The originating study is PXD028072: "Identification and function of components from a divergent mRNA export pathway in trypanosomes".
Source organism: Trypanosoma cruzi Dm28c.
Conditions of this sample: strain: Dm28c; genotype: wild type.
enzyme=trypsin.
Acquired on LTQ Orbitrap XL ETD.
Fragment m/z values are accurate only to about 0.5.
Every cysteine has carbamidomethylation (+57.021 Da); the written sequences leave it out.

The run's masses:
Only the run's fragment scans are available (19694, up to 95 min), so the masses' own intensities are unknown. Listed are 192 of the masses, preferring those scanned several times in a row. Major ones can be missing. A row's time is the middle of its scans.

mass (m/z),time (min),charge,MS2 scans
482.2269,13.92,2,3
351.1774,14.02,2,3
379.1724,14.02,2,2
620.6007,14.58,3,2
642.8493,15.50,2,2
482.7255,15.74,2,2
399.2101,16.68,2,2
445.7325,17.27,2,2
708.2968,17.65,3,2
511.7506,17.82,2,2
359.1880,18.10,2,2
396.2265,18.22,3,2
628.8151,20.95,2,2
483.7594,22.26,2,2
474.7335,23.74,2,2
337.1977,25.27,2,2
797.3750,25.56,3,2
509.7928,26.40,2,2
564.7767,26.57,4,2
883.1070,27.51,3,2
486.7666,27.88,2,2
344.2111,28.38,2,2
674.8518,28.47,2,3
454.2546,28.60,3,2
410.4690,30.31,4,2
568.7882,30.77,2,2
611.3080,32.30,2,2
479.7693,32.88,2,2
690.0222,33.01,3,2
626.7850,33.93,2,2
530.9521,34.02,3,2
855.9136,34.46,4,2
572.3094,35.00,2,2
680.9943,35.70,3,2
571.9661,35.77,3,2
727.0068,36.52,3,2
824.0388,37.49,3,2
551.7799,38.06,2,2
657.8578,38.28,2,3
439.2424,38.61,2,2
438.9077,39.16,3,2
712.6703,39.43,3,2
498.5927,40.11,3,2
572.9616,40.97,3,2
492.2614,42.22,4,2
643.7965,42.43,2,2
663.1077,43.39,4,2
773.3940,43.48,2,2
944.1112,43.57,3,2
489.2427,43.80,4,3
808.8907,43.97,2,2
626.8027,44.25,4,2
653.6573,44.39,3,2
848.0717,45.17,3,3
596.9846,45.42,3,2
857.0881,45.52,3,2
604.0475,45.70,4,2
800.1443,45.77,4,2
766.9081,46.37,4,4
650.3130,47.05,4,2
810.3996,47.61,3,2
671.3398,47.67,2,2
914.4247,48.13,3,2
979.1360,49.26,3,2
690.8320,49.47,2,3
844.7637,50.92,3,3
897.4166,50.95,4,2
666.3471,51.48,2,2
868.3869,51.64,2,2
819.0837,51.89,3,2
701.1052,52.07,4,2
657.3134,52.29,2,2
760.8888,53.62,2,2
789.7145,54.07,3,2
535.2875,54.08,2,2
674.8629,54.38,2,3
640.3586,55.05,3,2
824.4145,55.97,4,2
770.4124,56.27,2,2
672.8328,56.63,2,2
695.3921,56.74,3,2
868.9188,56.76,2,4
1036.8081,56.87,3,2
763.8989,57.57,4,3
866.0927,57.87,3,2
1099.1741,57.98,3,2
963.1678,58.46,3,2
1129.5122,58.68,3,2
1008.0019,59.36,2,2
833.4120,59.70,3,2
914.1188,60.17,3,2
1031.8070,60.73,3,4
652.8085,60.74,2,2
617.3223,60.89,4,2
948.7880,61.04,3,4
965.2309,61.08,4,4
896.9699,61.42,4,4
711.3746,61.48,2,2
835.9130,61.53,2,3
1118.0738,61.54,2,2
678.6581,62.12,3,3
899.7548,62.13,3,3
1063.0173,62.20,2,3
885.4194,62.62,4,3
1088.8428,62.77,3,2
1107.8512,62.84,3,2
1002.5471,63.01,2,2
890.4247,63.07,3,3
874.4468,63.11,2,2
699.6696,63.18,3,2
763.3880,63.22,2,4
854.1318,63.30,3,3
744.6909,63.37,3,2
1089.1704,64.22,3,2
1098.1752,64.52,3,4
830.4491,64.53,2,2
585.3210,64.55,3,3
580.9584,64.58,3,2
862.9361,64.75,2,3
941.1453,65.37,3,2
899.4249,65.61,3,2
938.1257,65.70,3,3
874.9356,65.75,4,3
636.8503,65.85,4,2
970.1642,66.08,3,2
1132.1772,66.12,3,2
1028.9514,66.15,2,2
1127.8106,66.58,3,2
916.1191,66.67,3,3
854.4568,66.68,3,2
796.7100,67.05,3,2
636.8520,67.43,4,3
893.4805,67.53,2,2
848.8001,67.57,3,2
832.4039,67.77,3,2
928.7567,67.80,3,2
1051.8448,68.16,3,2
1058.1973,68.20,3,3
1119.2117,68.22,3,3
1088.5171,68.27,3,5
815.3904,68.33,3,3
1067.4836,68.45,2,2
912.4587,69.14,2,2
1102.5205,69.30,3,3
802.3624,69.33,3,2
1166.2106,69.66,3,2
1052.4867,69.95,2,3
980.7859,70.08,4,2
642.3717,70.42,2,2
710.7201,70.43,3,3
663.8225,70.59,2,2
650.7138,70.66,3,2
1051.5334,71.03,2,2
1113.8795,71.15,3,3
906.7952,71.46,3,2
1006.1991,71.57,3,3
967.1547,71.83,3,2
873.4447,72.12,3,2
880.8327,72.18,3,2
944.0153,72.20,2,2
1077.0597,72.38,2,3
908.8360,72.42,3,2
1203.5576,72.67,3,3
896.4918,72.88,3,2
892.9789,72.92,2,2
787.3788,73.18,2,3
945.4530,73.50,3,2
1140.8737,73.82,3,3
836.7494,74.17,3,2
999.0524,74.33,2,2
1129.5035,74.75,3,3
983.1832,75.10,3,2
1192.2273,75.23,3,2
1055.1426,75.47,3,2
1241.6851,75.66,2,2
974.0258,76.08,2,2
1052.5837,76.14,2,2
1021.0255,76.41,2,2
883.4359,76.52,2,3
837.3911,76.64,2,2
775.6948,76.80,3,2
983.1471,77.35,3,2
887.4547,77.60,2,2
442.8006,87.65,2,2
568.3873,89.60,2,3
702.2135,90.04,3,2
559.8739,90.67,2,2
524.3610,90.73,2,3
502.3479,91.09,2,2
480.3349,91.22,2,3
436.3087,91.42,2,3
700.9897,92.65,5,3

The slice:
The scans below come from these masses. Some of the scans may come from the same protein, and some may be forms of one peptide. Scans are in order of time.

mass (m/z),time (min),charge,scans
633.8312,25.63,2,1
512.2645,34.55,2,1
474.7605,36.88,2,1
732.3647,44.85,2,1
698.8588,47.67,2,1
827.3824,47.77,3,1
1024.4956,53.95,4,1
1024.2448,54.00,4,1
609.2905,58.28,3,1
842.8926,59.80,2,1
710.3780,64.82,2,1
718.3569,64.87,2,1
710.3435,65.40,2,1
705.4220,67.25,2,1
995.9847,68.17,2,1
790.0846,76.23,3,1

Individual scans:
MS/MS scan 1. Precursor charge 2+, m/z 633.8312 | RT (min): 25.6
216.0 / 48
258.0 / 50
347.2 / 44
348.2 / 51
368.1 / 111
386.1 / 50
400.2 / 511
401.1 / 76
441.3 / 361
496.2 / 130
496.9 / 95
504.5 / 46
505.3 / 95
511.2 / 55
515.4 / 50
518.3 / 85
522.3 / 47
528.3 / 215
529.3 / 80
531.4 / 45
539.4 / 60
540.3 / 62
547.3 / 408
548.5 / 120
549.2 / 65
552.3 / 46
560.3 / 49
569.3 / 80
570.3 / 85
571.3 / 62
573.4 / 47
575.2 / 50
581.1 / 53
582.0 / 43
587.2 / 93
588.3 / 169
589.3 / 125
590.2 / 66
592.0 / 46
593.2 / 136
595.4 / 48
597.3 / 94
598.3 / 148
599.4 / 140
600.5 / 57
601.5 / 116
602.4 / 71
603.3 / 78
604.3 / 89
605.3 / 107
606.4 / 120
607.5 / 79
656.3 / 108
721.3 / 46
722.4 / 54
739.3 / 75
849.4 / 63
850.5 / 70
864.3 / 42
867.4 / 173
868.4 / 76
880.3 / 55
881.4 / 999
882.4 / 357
Proposed peptide: GLSQPQQQPQR 99%
From: Centromere protein J C-terminal domain-containing protein (TCDM_04110, V5B213)
Marked peaks: 881.4 [y7], 400.2 [y3], 441.3 [y7++], 882.4 [y7 isotope], 528.3 [y4], 867.4 [b8], 593.2 [b6-H2O], 368.1 [b4-H2O], 656.3 [y5], 605.3 [y10++], 505.3 [y8++], 529.3 [y4 isotope], 401.1 [y3 isotope], 868.4 [b8 isotope], 739.3 [b7], 849.4 [b8-H2O], 511.2 [y4-NH3], 386.1 [b4], 258.0 [b3], 721.3 [b7-H2O]

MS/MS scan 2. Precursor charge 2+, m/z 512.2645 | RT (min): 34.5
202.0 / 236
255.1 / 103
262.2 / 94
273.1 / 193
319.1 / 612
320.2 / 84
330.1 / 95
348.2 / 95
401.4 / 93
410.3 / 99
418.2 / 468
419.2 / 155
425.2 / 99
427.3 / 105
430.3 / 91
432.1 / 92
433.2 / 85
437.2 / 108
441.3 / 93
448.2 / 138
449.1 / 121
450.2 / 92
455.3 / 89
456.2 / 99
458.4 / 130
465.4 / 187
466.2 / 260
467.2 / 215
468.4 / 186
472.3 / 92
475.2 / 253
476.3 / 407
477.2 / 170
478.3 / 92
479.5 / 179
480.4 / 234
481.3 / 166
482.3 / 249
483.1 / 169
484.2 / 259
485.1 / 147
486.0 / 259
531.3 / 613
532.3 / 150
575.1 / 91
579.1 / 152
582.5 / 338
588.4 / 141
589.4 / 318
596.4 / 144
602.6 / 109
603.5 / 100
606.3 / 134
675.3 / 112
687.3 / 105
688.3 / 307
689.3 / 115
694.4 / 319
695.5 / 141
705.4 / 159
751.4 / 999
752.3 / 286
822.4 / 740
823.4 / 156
Proposed peptide: NSAGYLVGSR 99%
From: Glycerol kinase (TCDM_03940, V5DIT1)
Marked peaks: 751.4 [y7], 822.4 [y8], 531.3 [y5], 319.1 [y3], 418.2 [y4], 694.4 [y6], 688.3 [b7-NH3], 752.3 [y7 isotope], 475.2 [b5-H2O], 202.0 [b2], 273.1 [b3], 705.4 [b7], 823.4 [y8 isotope], 419.2 [y4 isotope], 532.3 [y5 isotope], 695.5 [y6 isotope], 606.3 [b6], 689.3 [b7-NH3 isotope], 687.3 [b7-H2O], 255.1 [b3-H2O], 330.1 [b4], 262.2 [y2]

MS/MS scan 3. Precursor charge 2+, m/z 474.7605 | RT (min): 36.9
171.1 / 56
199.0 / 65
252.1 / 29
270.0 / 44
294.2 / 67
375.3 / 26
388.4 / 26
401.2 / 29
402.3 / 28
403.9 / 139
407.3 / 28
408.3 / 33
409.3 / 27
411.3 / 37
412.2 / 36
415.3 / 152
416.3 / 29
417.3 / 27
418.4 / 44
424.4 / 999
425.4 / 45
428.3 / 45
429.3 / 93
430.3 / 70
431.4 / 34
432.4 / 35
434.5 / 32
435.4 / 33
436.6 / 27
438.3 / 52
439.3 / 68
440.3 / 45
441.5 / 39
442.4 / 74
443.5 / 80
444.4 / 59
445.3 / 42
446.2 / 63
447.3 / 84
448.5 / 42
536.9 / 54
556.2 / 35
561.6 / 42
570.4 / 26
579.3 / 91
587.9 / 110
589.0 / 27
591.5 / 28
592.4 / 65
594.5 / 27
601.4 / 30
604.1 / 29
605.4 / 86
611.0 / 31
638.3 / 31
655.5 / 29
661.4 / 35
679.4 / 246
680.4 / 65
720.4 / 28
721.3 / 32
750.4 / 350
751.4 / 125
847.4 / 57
Proposed peptide: TPASNAIFK 99%
From: aspartate--tRNA ligase (TCDM_08491, V5AS93)
Marked peaks: 424.4 [y8++], 750.4 [y7], 679.4 [y6], 415.3 [y8-H2O++], 751.4 [y7 isotope], 294.2 [y2], 199.0 [b2], 680.4 [y6 isotope], 592.4 [y5], 847.4 [y8], 171.1 [a2], 661.4 [y6-H2O], 638.3 [b7-NH3], 655.5 [b7], 252.1 [b3-H2O], 407.3 [y3]

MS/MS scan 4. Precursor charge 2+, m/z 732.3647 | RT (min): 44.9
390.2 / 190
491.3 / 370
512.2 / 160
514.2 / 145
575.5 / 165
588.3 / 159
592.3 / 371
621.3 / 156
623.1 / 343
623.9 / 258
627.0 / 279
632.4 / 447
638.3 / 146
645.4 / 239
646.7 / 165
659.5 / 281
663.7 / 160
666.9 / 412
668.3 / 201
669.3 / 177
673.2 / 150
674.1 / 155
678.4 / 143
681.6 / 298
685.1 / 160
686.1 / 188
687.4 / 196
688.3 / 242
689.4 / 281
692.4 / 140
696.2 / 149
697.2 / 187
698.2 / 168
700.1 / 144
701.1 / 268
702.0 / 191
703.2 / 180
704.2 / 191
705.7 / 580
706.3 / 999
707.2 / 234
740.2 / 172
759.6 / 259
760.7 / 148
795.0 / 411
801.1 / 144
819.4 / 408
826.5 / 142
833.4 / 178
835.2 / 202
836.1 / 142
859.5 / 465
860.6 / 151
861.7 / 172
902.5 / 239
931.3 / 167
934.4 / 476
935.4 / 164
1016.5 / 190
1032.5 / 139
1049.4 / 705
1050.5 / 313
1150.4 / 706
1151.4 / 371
Proposed peptide: LSLTDDINTTNEK 99%
From: aspartate--tRNA ligase (TCDM_08491, V5AS93)
Marked peaks: 706.3 [y6], 1150.4 [y10], 1049.4 [y9], 934.4 [y8], 632.4 [y11++], 819.4 [y7], 592.3 [y5], 1151.4 [y10 isotope], 491.3 [y4], 1050.5 [y9 isotope], 688.3 [y6-H2O], 645.4 [b6], 707.2 [y6 isotope], 390.2 [y3], 935.4 [y8 isotope], 512.2 [b5-H2O], 1032.5 [y9-NH3]

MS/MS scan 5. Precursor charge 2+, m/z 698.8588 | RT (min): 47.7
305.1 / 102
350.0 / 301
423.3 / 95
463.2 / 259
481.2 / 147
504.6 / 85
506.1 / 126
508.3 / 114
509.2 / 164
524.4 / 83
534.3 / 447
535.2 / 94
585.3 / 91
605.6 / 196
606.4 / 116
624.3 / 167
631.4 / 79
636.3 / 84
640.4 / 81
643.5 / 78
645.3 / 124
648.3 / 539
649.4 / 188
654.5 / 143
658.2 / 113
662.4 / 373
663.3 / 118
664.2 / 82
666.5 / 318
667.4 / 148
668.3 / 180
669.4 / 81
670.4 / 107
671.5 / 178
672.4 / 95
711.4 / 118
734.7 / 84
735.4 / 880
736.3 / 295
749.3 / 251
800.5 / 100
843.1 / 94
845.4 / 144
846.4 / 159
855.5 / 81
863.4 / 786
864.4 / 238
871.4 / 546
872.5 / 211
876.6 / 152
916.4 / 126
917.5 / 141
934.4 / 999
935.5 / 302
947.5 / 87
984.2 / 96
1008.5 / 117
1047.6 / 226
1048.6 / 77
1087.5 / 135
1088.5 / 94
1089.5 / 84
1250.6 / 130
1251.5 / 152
Proposed peptide: DAYLAQSPQLYK 99%
From: aspartate--tRNA ligase (TCDM_08491, V5AS93)
Marked peaks: 934.4 [y8], 735.4 [y6], 863.4 [y7], 648.3 [y5], 534.3 [b5], 662.4 [b6], 935.5 [y8 isotope], 350.0 [b3], 736.3 [y6 isotope], 463.2 [b4], 749.3 [b7], 864.4 [y7 isotope], 1047.6 [y9], 649.4 [y5 isotope], 846.4 [b8], 845.4 [y7-H2O], 917.5 [y8-NH3], 1087.5 [b10], 1250.6 [b11], 506.1 [a5], 645.3 [b6-NH3], 663.3 [b6 isotope], 423.3 [y3], 1088.5 [b10 isotope], 535.2 [b5 isotope], 524.4 [y9++], 631.4 [y5-NH3], 1048.6 [y9 isotope]

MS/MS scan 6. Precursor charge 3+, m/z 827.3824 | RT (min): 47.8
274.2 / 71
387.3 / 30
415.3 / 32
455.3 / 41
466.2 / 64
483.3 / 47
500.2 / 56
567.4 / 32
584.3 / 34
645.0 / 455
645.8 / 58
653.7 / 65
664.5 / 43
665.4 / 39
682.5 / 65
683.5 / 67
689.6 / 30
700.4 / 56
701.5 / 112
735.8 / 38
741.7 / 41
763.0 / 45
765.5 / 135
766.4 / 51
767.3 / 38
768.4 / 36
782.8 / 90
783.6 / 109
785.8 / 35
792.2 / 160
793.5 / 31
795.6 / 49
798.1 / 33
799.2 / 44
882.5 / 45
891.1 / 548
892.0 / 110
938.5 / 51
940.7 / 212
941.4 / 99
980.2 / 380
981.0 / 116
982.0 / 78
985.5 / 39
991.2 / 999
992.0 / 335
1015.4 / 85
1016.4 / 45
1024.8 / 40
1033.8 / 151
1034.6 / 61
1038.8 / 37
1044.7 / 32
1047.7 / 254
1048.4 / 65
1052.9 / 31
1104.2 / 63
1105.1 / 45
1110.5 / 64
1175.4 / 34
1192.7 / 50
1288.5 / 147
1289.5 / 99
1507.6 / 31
Proposed peptide: SGNQITVTDYIPCTHESTSDVR 99%
From: Glycerol kinase (TCDM_03940, V5DIT1)
Marked peaks: 991.2 [y17++], 891.1 [y15++], 645.0 [y11++], 1047.7 [y18++], 940.7 [y16++], 1288.5 [y11], 701.5 [y12++], 782.8 [y13++], 274.2 [y2], 1104.2 [b20++], 700.4 [b7], 500.2 [b5], 1192.7 [b11], 584.3 [b6-NH3]

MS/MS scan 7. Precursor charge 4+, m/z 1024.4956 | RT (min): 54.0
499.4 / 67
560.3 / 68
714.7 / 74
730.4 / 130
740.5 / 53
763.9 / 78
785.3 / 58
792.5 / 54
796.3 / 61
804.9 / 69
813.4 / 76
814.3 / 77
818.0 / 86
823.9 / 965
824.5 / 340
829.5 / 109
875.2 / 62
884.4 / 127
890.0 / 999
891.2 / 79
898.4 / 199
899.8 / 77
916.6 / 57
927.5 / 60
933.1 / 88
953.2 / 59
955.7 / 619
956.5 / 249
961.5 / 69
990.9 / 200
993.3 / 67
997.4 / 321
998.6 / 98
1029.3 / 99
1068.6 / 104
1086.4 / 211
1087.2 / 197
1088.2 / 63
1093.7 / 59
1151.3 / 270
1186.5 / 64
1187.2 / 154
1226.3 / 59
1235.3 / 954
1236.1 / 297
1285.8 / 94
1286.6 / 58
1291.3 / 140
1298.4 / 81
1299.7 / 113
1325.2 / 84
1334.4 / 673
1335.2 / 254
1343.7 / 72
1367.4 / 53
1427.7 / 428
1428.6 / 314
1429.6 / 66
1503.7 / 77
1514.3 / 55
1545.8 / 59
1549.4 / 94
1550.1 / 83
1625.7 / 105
Proposed peptide: RTPTAEELVADDEPTPAEDFPNDAVVSQTALGENPNKR with an M+1 precursor 90%
From: Centromere protein J C-terminal domain-containing protein (TCDM_04110, V5B213)
Marked peaks: 890.0 [y25+++], 823.9 [y23+++], 1235.3 [y23++], 1334.4 [y25++], 955.7 [y18++], 1427.7 [b13], 997.4 [b9], 1428.6 [b13 isotope], 1151.3 [y21++], 1086.4 [y20++], 898.4 [b8], 1625.7 [b15], 1068.6 [b10], 1029.3 [y19++], 1549.4 [y29++], 1285.8 [y24++], 933.1 [y26+++], 1325.2 [y25-H2O++], 814.3 [y7], 813.4 [b15++], 1186.5 [y22++], 796.3 [y7-H2O], 927.5 [y8], 785.3 [b7], 792.5 [y15++]

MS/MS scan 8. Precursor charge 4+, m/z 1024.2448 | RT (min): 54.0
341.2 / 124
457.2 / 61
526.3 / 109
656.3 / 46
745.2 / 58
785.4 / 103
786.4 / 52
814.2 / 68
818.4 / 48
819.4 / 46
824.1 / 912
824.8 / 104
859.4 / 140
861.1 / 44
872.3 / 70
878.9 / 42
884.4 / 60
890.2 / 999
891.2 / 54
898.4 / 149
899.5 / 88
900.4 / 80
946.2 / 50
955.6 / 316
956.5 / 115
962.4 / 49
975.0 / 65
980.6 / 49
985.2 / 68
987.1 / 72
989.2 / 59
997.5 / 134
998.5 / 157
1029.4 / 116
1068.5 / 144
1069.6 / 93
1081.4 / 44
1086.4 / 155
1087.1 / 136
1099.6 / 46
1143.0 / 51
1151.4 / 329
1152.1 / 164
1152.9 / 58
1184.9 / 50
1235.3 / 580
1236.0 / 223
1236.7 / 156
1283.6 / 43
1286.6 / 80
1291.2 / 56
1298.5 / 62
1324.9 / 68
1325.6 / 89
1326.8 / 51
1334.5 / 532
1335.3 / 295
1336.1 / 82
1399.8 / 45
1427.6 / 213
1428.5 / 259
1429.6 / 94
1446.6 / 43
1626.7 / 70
Proposed peptide: RTPTAEELVADDEPTPAEDFPNDAVVSQTALGENPNKR 90%
From: Centromere protein J C-terminal domain-containing protein (TCDM_04110, V5B213)
Marked peaks: 890.2 [y25+++], 824.1 [y23+++], 1235.3 [y23++], 1334.5 [y25++], 1151.4 [y21++], 955.6 [y18++], 1427.6 [b13], 998.5 [y9], 1086.4 [y20++], 898.4 [b8], 1068.5 [b10], 997.5 [b9], 1029.4 [y19++], 785.4 [b7], 1069.6 [b10 isotope], 1325.6 [y25-NH3++ or y25-H2O++], 899.5 [b8 isotope], 814.2 [y7], 1298.5 [b12], 786.4 [b7 isotope], 656.3 [b6], 1099.6 [y10]

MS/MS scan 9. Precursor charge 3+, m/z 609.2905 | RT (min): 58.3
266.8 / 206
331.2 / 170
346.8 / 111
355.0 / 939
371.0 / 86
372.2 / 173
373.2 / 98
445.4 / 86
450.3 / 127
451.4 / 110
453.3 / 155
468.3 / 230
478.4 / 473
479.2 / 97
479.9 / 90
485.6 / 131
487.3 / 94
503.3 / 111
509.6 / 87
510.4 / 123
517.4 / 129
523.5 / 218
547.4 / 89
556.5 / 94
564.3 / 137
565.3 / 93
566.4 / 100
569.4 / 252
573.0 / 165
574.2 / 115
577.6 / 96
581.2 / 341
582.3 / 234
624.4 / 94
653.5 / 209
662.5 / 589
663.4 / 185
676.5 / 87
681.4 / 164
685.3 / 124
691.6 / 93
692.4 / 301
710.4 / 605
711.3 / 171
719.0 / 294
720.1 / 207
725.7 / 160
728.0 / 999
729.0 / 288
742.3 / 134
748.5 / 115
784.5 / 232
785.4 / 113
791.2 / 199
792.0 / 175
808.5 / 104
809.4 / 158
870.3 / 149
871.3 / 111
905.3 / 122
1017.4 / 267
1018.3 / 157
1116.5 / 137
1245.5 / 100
Proposed peptide: (pyro)-QFLMDHDFVEIHSPK 99%
From: aspartate--tRNA ligase (TCDM_08491, V5AS93)
Marked peaks: 728.0 [y12++], 710.4 [y6], 662.5 [y11++], 478.4 [y8++], 581.2 [y5], 692.4 [y6-H2O], 1017.4 [b8], 784.5 [y13++], 468.3 [y4], 372.2 [b3], 711.3 [y6 isotope], 331.2 [y3], 809.4 [y7], 1018.3 [b8 isotope], 870.3 [b7], 1116.5 [b9], 564.3 [y5-NH3], 450.3 [y4-H2O], 748.5 [b12++], 503.3 [b4], 1245.5 [b10]

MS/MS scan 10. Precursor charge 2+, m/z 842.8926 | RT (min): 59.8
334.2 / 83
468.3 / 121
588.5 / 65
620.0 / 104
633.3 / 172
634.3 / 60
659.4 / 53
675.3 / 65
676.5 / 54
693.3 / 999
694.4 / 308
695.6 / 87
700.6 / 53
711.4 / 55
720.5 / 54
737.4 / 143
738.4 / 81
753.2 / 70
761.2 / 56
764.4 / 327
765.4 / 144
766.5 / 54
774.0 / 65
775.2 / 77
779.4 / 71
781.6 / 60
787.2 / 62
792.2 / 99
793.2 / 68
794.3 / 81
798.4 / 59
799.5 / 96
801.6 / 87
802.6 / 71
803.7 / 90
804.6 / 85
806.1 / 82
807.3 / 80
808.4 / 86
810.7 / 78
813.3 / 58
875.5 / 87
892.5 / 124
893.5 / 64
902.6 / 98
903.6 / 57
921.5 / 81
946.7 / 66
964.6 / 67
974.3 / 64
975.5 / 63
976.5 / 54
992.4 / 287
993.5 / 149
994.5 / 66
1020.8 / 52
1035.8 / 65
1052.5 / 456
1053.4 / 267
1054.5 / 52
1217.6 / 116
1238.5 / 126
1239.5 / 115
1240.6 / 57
Proposed peptide: AFDLWCQAPGASFSK 99%
From: Glycerol kinase (TCDM_03940, V5DIT1)
Marked peaks: 693.3 [y7], 1052.5 [y10], 764.4 [y8], 694.4 [y7 isotope], 992.4 [b8], 1053.4 [y10 isotope], 633.3 [b5], 993.5 [b8 isotope], 765.4 [y8 isotope], 1238.5 [y11], 892.5 [y9], 468.3 [y4], 1217.6 [b11], 1239.5 [y11 isotope], 620.0 [y11++], 875.5 [y9-NH3], 334.2 [b3], 921.5 [b7], 675.3 [y7-H2O], 974.3 [b8-H2O], 634.3 [b5 isotope]

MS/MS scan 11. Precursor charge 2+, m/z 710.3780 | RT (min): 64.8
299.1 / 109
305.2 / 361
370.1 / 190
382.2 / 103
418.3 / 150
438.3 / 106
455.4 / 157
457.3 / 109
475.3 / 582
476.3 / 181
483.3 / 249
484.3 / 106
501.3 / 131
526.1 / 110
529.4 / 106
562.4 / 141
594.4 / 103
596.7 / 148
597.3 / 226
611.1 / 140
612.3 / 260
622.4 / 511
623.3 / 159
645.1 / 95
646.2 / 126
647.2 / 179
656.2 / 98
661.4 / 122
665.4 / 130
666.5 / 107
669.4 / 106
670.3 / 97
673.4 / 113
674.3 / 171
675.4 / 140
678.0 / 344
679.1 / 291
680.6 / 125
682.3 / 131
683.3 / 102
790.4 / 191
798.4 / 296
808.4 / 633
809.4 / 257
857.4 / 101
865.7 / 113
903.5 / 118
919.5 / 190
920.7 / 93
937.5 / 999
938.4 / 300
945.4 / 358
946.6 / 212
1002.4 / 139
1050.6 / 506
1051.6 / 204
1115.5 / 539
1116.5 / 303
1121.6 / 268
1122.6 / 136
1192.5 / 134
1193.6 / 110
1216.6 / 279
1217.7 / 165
Proposed peptide: GAVAALEDAFGLTGK 98%
From: Arginase (TCDM_00553, V5C1U3)
Marked peaks: 937.5 [y9], 808.4 [y8], 475.3 [y5], 1115.5 [b12], 622.4 [y6], 1050.6 [y10], 305.2 [y3], 945.4 [b10], 1116.5 [b12 isotope], 938.4 [y9 isotope], 798.4 [b9], 1216.6 [b13], 1121.6 [y11], 612.3 [b7], 809.4 [y8 isotope], 483.3 [b6], 946.6 [b10 isotope], 1051.6 [y10 isotope], 790.4 [y8-H2O], 370.1 [b5], 476.3 [y5 isotope], 1217.7 [b13 isotope], 623.3 [y6 isotope], 418.3 [y4], 1002.4 [b11], 1122.6 [y11 isotope], 1192.5 [y12], 1193.6 [y12 isotope], 299.1 [b4], 457.3 [y5-H2O], 484.3 [b6 isotope], 594.4 [b7-H2O]

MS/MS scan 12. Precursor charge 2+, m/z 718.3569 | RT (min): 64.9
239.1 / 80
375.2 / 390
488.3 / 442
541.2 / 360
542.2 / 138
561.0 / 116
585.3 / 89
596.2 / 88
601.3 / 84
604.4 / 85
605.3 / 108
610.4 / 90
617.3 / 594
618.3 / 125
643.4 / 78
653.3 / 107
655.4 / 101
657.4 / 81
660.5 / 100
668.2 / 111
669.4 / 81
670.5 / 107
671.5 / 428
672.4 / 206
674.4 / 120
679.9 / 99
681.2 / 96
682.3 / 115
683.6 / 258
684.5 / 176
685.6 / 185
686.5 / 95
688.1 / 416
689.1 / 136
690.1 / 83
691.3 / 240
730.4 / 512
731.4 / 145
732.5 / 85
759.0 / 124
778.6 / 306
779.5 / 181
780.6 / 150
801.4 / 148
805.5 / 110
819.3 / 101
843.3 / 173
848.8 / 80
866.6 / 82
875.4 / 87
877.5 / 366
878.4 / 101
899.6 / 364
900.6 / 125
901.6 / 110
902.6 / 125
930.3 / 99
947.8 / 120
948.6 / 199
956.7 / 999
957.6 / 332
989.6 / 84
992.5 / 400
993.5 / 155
Proposed peptide: EDAQDFLELSLR 99%
From: Centromere protein J C-terminal domain-containing protein (TCDM_04110, V5B213)
Marked peaks: 617.3 [y5], 730.4 [y6], 488.3 [y4], 992.5 [y8], 375.2 [y3], 877.5 [y7], 541.2 [b5-H2O], 993.5 [y8 isotope], 801.4 [b7-H2O], 731.4 [y6 isotope], 618.3 [y5 isotope], 878.4 [y7 isotope], 819.3 [b7], 930.3 [b8-H2O]

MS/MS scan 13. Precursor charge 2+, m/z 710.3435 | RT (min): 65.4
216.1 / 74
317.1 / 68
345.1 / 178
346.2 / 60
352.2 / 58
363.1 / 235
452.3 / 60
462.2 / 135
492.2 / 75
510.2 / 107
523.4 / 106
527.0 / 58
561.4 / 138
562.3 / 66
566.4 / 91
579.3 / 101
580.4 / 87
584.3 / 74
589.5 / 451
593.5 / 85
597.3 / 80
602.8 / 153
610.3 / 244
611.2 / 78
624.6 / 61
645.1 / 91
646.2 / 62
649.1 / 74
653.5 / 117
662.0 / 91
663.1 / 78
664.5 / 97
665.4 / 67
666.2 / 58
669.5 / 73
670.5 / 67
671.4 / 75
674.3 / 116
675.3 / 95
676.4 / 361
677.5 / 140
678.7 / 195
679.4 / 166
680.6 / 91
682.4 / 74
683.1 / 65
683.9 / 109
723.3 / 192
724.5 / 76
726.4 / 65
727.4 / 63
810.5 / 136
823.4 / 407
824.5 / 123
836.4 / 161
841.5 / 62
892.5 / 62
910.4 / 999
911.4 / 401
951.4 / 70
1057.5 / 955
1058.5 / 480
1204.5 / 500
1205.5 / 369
Proposed peptide: NTFFSFDVDSLK 99%
From: Arginase (TCDM_00553, V5C1U3)
Marked peaks: 910.4 [y8], 1057.5 [y9], 1204.5 [y10], 1058.5 [y9 isotope], 823.4 [y7], 911.4 [y8 isotope], 1205.5 [y10 isotope], 676.4 [y6], 363.1 [b3], 345.1 [b3-H2O], 602.8 [y10++], 677.5 [y6 isotope], 561.4 [y5], 462.2 [y4], 824.5 [y7 isotope], 653.5 [y11++], 510.2 [b4], 579.3 [b5-H2O], 597.3 [b5], 492.2 [b4-H2O], 216.1 [b2], 562.3 [y5 isotope], 726.4 [b6-H2O], 892.5 [y8-H2O]

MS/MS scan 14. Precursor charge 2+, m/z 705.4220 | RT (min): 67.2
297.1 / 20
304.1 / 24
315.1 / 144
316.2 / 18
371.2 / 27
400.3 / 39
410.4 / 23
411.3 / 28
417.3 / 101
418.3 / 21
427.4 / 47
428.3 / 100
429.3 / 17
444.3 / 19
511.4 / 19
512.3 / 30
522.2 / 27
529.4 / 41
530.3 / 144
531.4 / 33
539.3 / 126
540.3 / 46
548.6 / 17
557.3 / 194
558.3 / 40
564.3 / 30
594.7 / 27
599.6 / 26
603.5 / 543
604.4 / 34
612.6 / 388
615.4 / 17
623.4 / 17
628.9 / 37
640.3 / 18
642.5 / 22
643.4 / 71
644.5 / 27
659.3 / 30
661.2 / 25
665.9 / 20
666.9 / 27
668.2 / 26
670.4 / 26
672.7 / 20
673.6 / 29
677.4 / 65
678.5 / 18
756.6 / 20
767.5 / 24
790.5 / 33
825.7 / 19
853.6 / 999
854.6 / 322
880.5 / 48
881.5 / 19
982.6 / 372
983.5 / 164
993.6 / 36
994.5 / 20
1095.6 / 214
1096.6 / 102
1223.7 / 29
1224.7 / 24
Proposed peptide: SVQIEPLLLLER 99%
From: Uncharacterized protein (TCDM_08623, V5B7G6)
Marked peaks: 853.6 [y7], 603.5 [y10-H2O++], 612.6 [y10++], 982.6 [y8], 854.6 [y7 isotope], 1095.6 [y9], 557.3 [b5], 983.5 [y8 isotope], 530.3 [y4], 315.1 [b3], 539.3 [b5-H2O], 1096.6 [y9 isotope], 417.3 [y3], 428.3 [b4], 643.4 [y5], 880.5 [b8], 427.4 [y7++], 529.4 [a5], 558.3 [b5 isotope], 993.6 [b9], 531.4 [y4 isotope], 512.3 [y4-H2O], 1223.7 [y10], 411.3 [b4-NH3], 644.5 [y5 isotope], 1224.7 [y10 isotope], 304.1 [y2], 767.5 [b7], 410.4 [b4-H2O], 418.3 [y3 isotope], 994.5 [b9 isotope], 881.5 [b8 isotope], 429.3 [b4 isotope]

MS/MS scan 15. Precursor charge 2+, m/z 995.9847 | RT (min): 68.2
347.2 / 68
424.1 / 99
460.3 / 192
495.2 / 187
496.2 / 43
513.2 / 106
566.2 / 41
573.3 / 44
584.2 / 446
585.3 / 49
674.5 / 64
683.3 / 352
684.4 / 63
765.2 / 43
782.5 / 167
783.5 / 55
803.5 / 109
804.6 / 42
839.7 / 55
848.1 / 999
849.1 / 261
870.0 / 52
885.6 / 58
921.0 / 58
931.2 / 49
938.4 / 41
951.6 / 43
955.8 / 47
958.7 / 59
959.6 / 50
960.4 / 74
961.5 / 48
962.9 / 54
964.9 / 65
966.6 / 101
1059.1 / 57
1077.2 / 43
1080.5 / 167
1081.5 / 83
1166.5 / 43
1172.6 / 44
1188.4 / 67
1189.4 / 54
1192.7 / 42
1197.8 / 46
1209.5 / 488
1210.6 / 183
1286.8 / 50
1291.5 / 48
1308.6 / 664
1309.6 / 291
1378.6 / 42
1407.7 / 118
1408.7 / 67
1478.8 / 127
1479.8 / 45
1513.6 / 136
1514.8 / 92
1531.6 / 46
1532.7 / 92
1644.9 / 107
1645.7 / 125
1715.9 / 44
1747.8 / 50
Proposed peptide: (pyro)-QNESAAVVENYETILAEK 99%
From: Glycerol kinase (TCDM_03940, V5DIT1)
Marked peaks: 1308.6 [y11], 1209.5 [y10], 584.2 [b6], 683.3 [b7], 1309.6 [y11 isotope], 460.3 [y4], 495.2 [b5-H2O], 1210.6 [y10 isotope], 782.5 [b8], 1080.5 [y9], 1513.6 [b14-H2O], 1478.8 [y13], 1645.7 [b15 isotope], 1407.7 [y12], 803.5 [y7], 1644.9 [b15], 513.2 [b5], 966.6 [y8], 424.1 [b4-H2O], 1514.8 [b14-H2O isotope], 1081.5 [y9 isotope], 347.2 [y3], 1188.4 [b11], 1408.7 [y12 isotope], 674.5 [y6], 684.4 [b7 isotope], 783.5 [b8 isotope], 1189.4 [b11 isotope], 1747.8 [y16-H2O], 585.3 [b6 isotope], 1531.6 [b14], 1479.8 [y13 isotope], 573.3 [y5], 1715.9 [b16], 765.2 [b8-NH3], 1192.7 [y10-NH3], 804.6 [y7 isotope], 566.2 [b6-H2O]

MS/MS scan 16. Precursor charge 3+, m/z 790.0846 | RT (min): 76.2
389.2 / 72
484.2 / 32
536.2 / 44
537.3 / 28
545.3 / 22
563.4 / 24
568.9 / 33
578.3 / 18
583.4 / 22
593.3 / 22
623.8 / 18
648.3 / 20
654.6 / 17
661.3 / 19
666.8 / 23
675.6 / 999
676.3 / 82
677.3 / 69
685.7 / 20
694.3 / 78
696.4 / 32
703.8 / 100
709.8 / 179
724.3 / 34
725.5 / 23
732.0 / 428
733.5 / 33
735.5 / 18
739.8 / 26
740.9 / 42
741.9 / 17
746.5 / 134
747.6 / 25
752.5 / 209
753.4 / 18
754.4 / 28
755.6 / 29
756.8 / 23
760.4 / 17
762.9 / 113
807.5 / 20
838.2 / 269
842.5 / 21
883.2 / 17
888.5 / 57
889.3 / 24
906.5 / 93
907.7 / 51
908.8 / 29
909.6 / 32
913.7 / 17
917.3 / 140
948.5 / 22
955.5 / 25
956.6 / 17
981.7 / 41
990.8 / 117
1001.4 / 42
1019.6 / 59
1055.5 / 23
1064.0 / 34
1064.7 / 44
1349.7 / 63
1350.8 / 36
Proposed peptide: (ac)-AQM(ox)M(ox)GTLVLPPFVAAAIVEHAK 99%
From: Glycerol kinase (TCDM_03940, V5DIT1)
Marked peaks: 675.6 [y13++], 732.0 [y14++], 838.2 [y16++], 752.5 [y21+++], 709.8 [y20+++], 917.3 [y18++], 746.5 [y21-H2O+++], 990.8 [y19++], 703.8 [y20-H2O+++], 906.5 [b8], 694.3 [b6], 389.2 [b3], 1019.6 [b9], 536.2 [b4], 696.4 [y6], 484.2 [y4], 909.6 [y9], 583.4 [y5], 593.3 [b5], 807.5 [b7]

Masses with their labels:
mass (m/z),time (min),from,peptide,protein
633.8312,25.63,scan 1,GLSQPQQQPQR,Centromere protein J C-terminal domain-containing protein (V5B213)
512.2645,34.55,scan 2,NSAGYLVGSR,Glycerol kinase (V5DIT1)
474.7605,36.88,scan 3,TPASNAIFK,aspartate--tRNA ligase (V5AS93)
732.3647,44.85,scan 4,LSLTDDINTTNEK,aspartate--tRNA ligase (V5AS93)
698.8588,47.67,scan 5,DAYLAQSPQLYK,aspartate--tRNA ligase (V5AS93)
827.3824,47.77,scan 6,SGNQITVTDYIPCTHESTSDVR,Glycerol kinase (V5DIT1)
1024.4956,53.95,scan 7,RTPTAEELVADDEPTPAEDFPNDAVVSQTALGENPNKR with an M+1 precursor,Centromere protein J C-terminal domain-containing protein (V5B213)
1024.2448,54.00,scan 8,RTPTAEELVADDEPTPAEDFPNDAVVSQTALGENPNKR,Centromere protein J C-terminal domain-containing protein (V5B213)
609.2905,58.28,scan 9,(pyro)-QFLMDHDFVEIHSPK,aspartate--tRNA ligase (V5AS93)
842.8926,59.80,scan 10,AFDLWCQAPGASFSK,Glycerol kinase (V5DIT1)
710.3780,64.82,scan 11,GAVAALEDAFGLTGK,Arginase (V5C1U3)
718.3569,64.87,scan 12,EDAQDFLELSLR,Centromere protein J C-terminal domain-containing protein (V5B213)
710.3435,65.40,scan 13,NTFFSFDVDSLK,Arginase (V5C1U3)
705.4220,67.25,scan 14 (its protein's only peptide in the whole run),SVQIEPLLLLER,Uncharacterized protein (V5B7G6) (rests on one peptide)
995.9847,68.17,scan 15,(pyro)-QNESAAVVENYETILAEK,Glycerol kinase (V5DIT1)
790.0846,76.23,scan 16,(ac)-AQM(ox)M(ox)GTLVLPPFVAAAIVEHAK,Glycerol kinase (V5DIT1)

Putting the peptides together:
- Scans 1, 7, 8 and 12: 3 peptides of Centromere protein J C-terminal domain-containing protein (TCDM_04110, V5B213). These scans cover residues 116-127, 130-140 and 618-655 of its 764 residues.
- Scans 2, 6, 10, 15 and 16: 5 peptides of Glycerol kinase (TCDM_03940, V5DIT1). These scans cover residues 2-23, 27-58, 98-112 and 258-275 of its 345 residues.
- Scans 3, 4, 5 and 9: 4 peptides of aspartate--tRNA ligase (TCDM_08491, V5AS93). These scans cover residues 220-228, 239-253, 274-285 and 425-437 of its 564 residues.
- Scans 11 and 13: 2 peptides of Arginase (TCDM_00553, V5C1U3). These scans cover residues 207-233 of its 308 residues.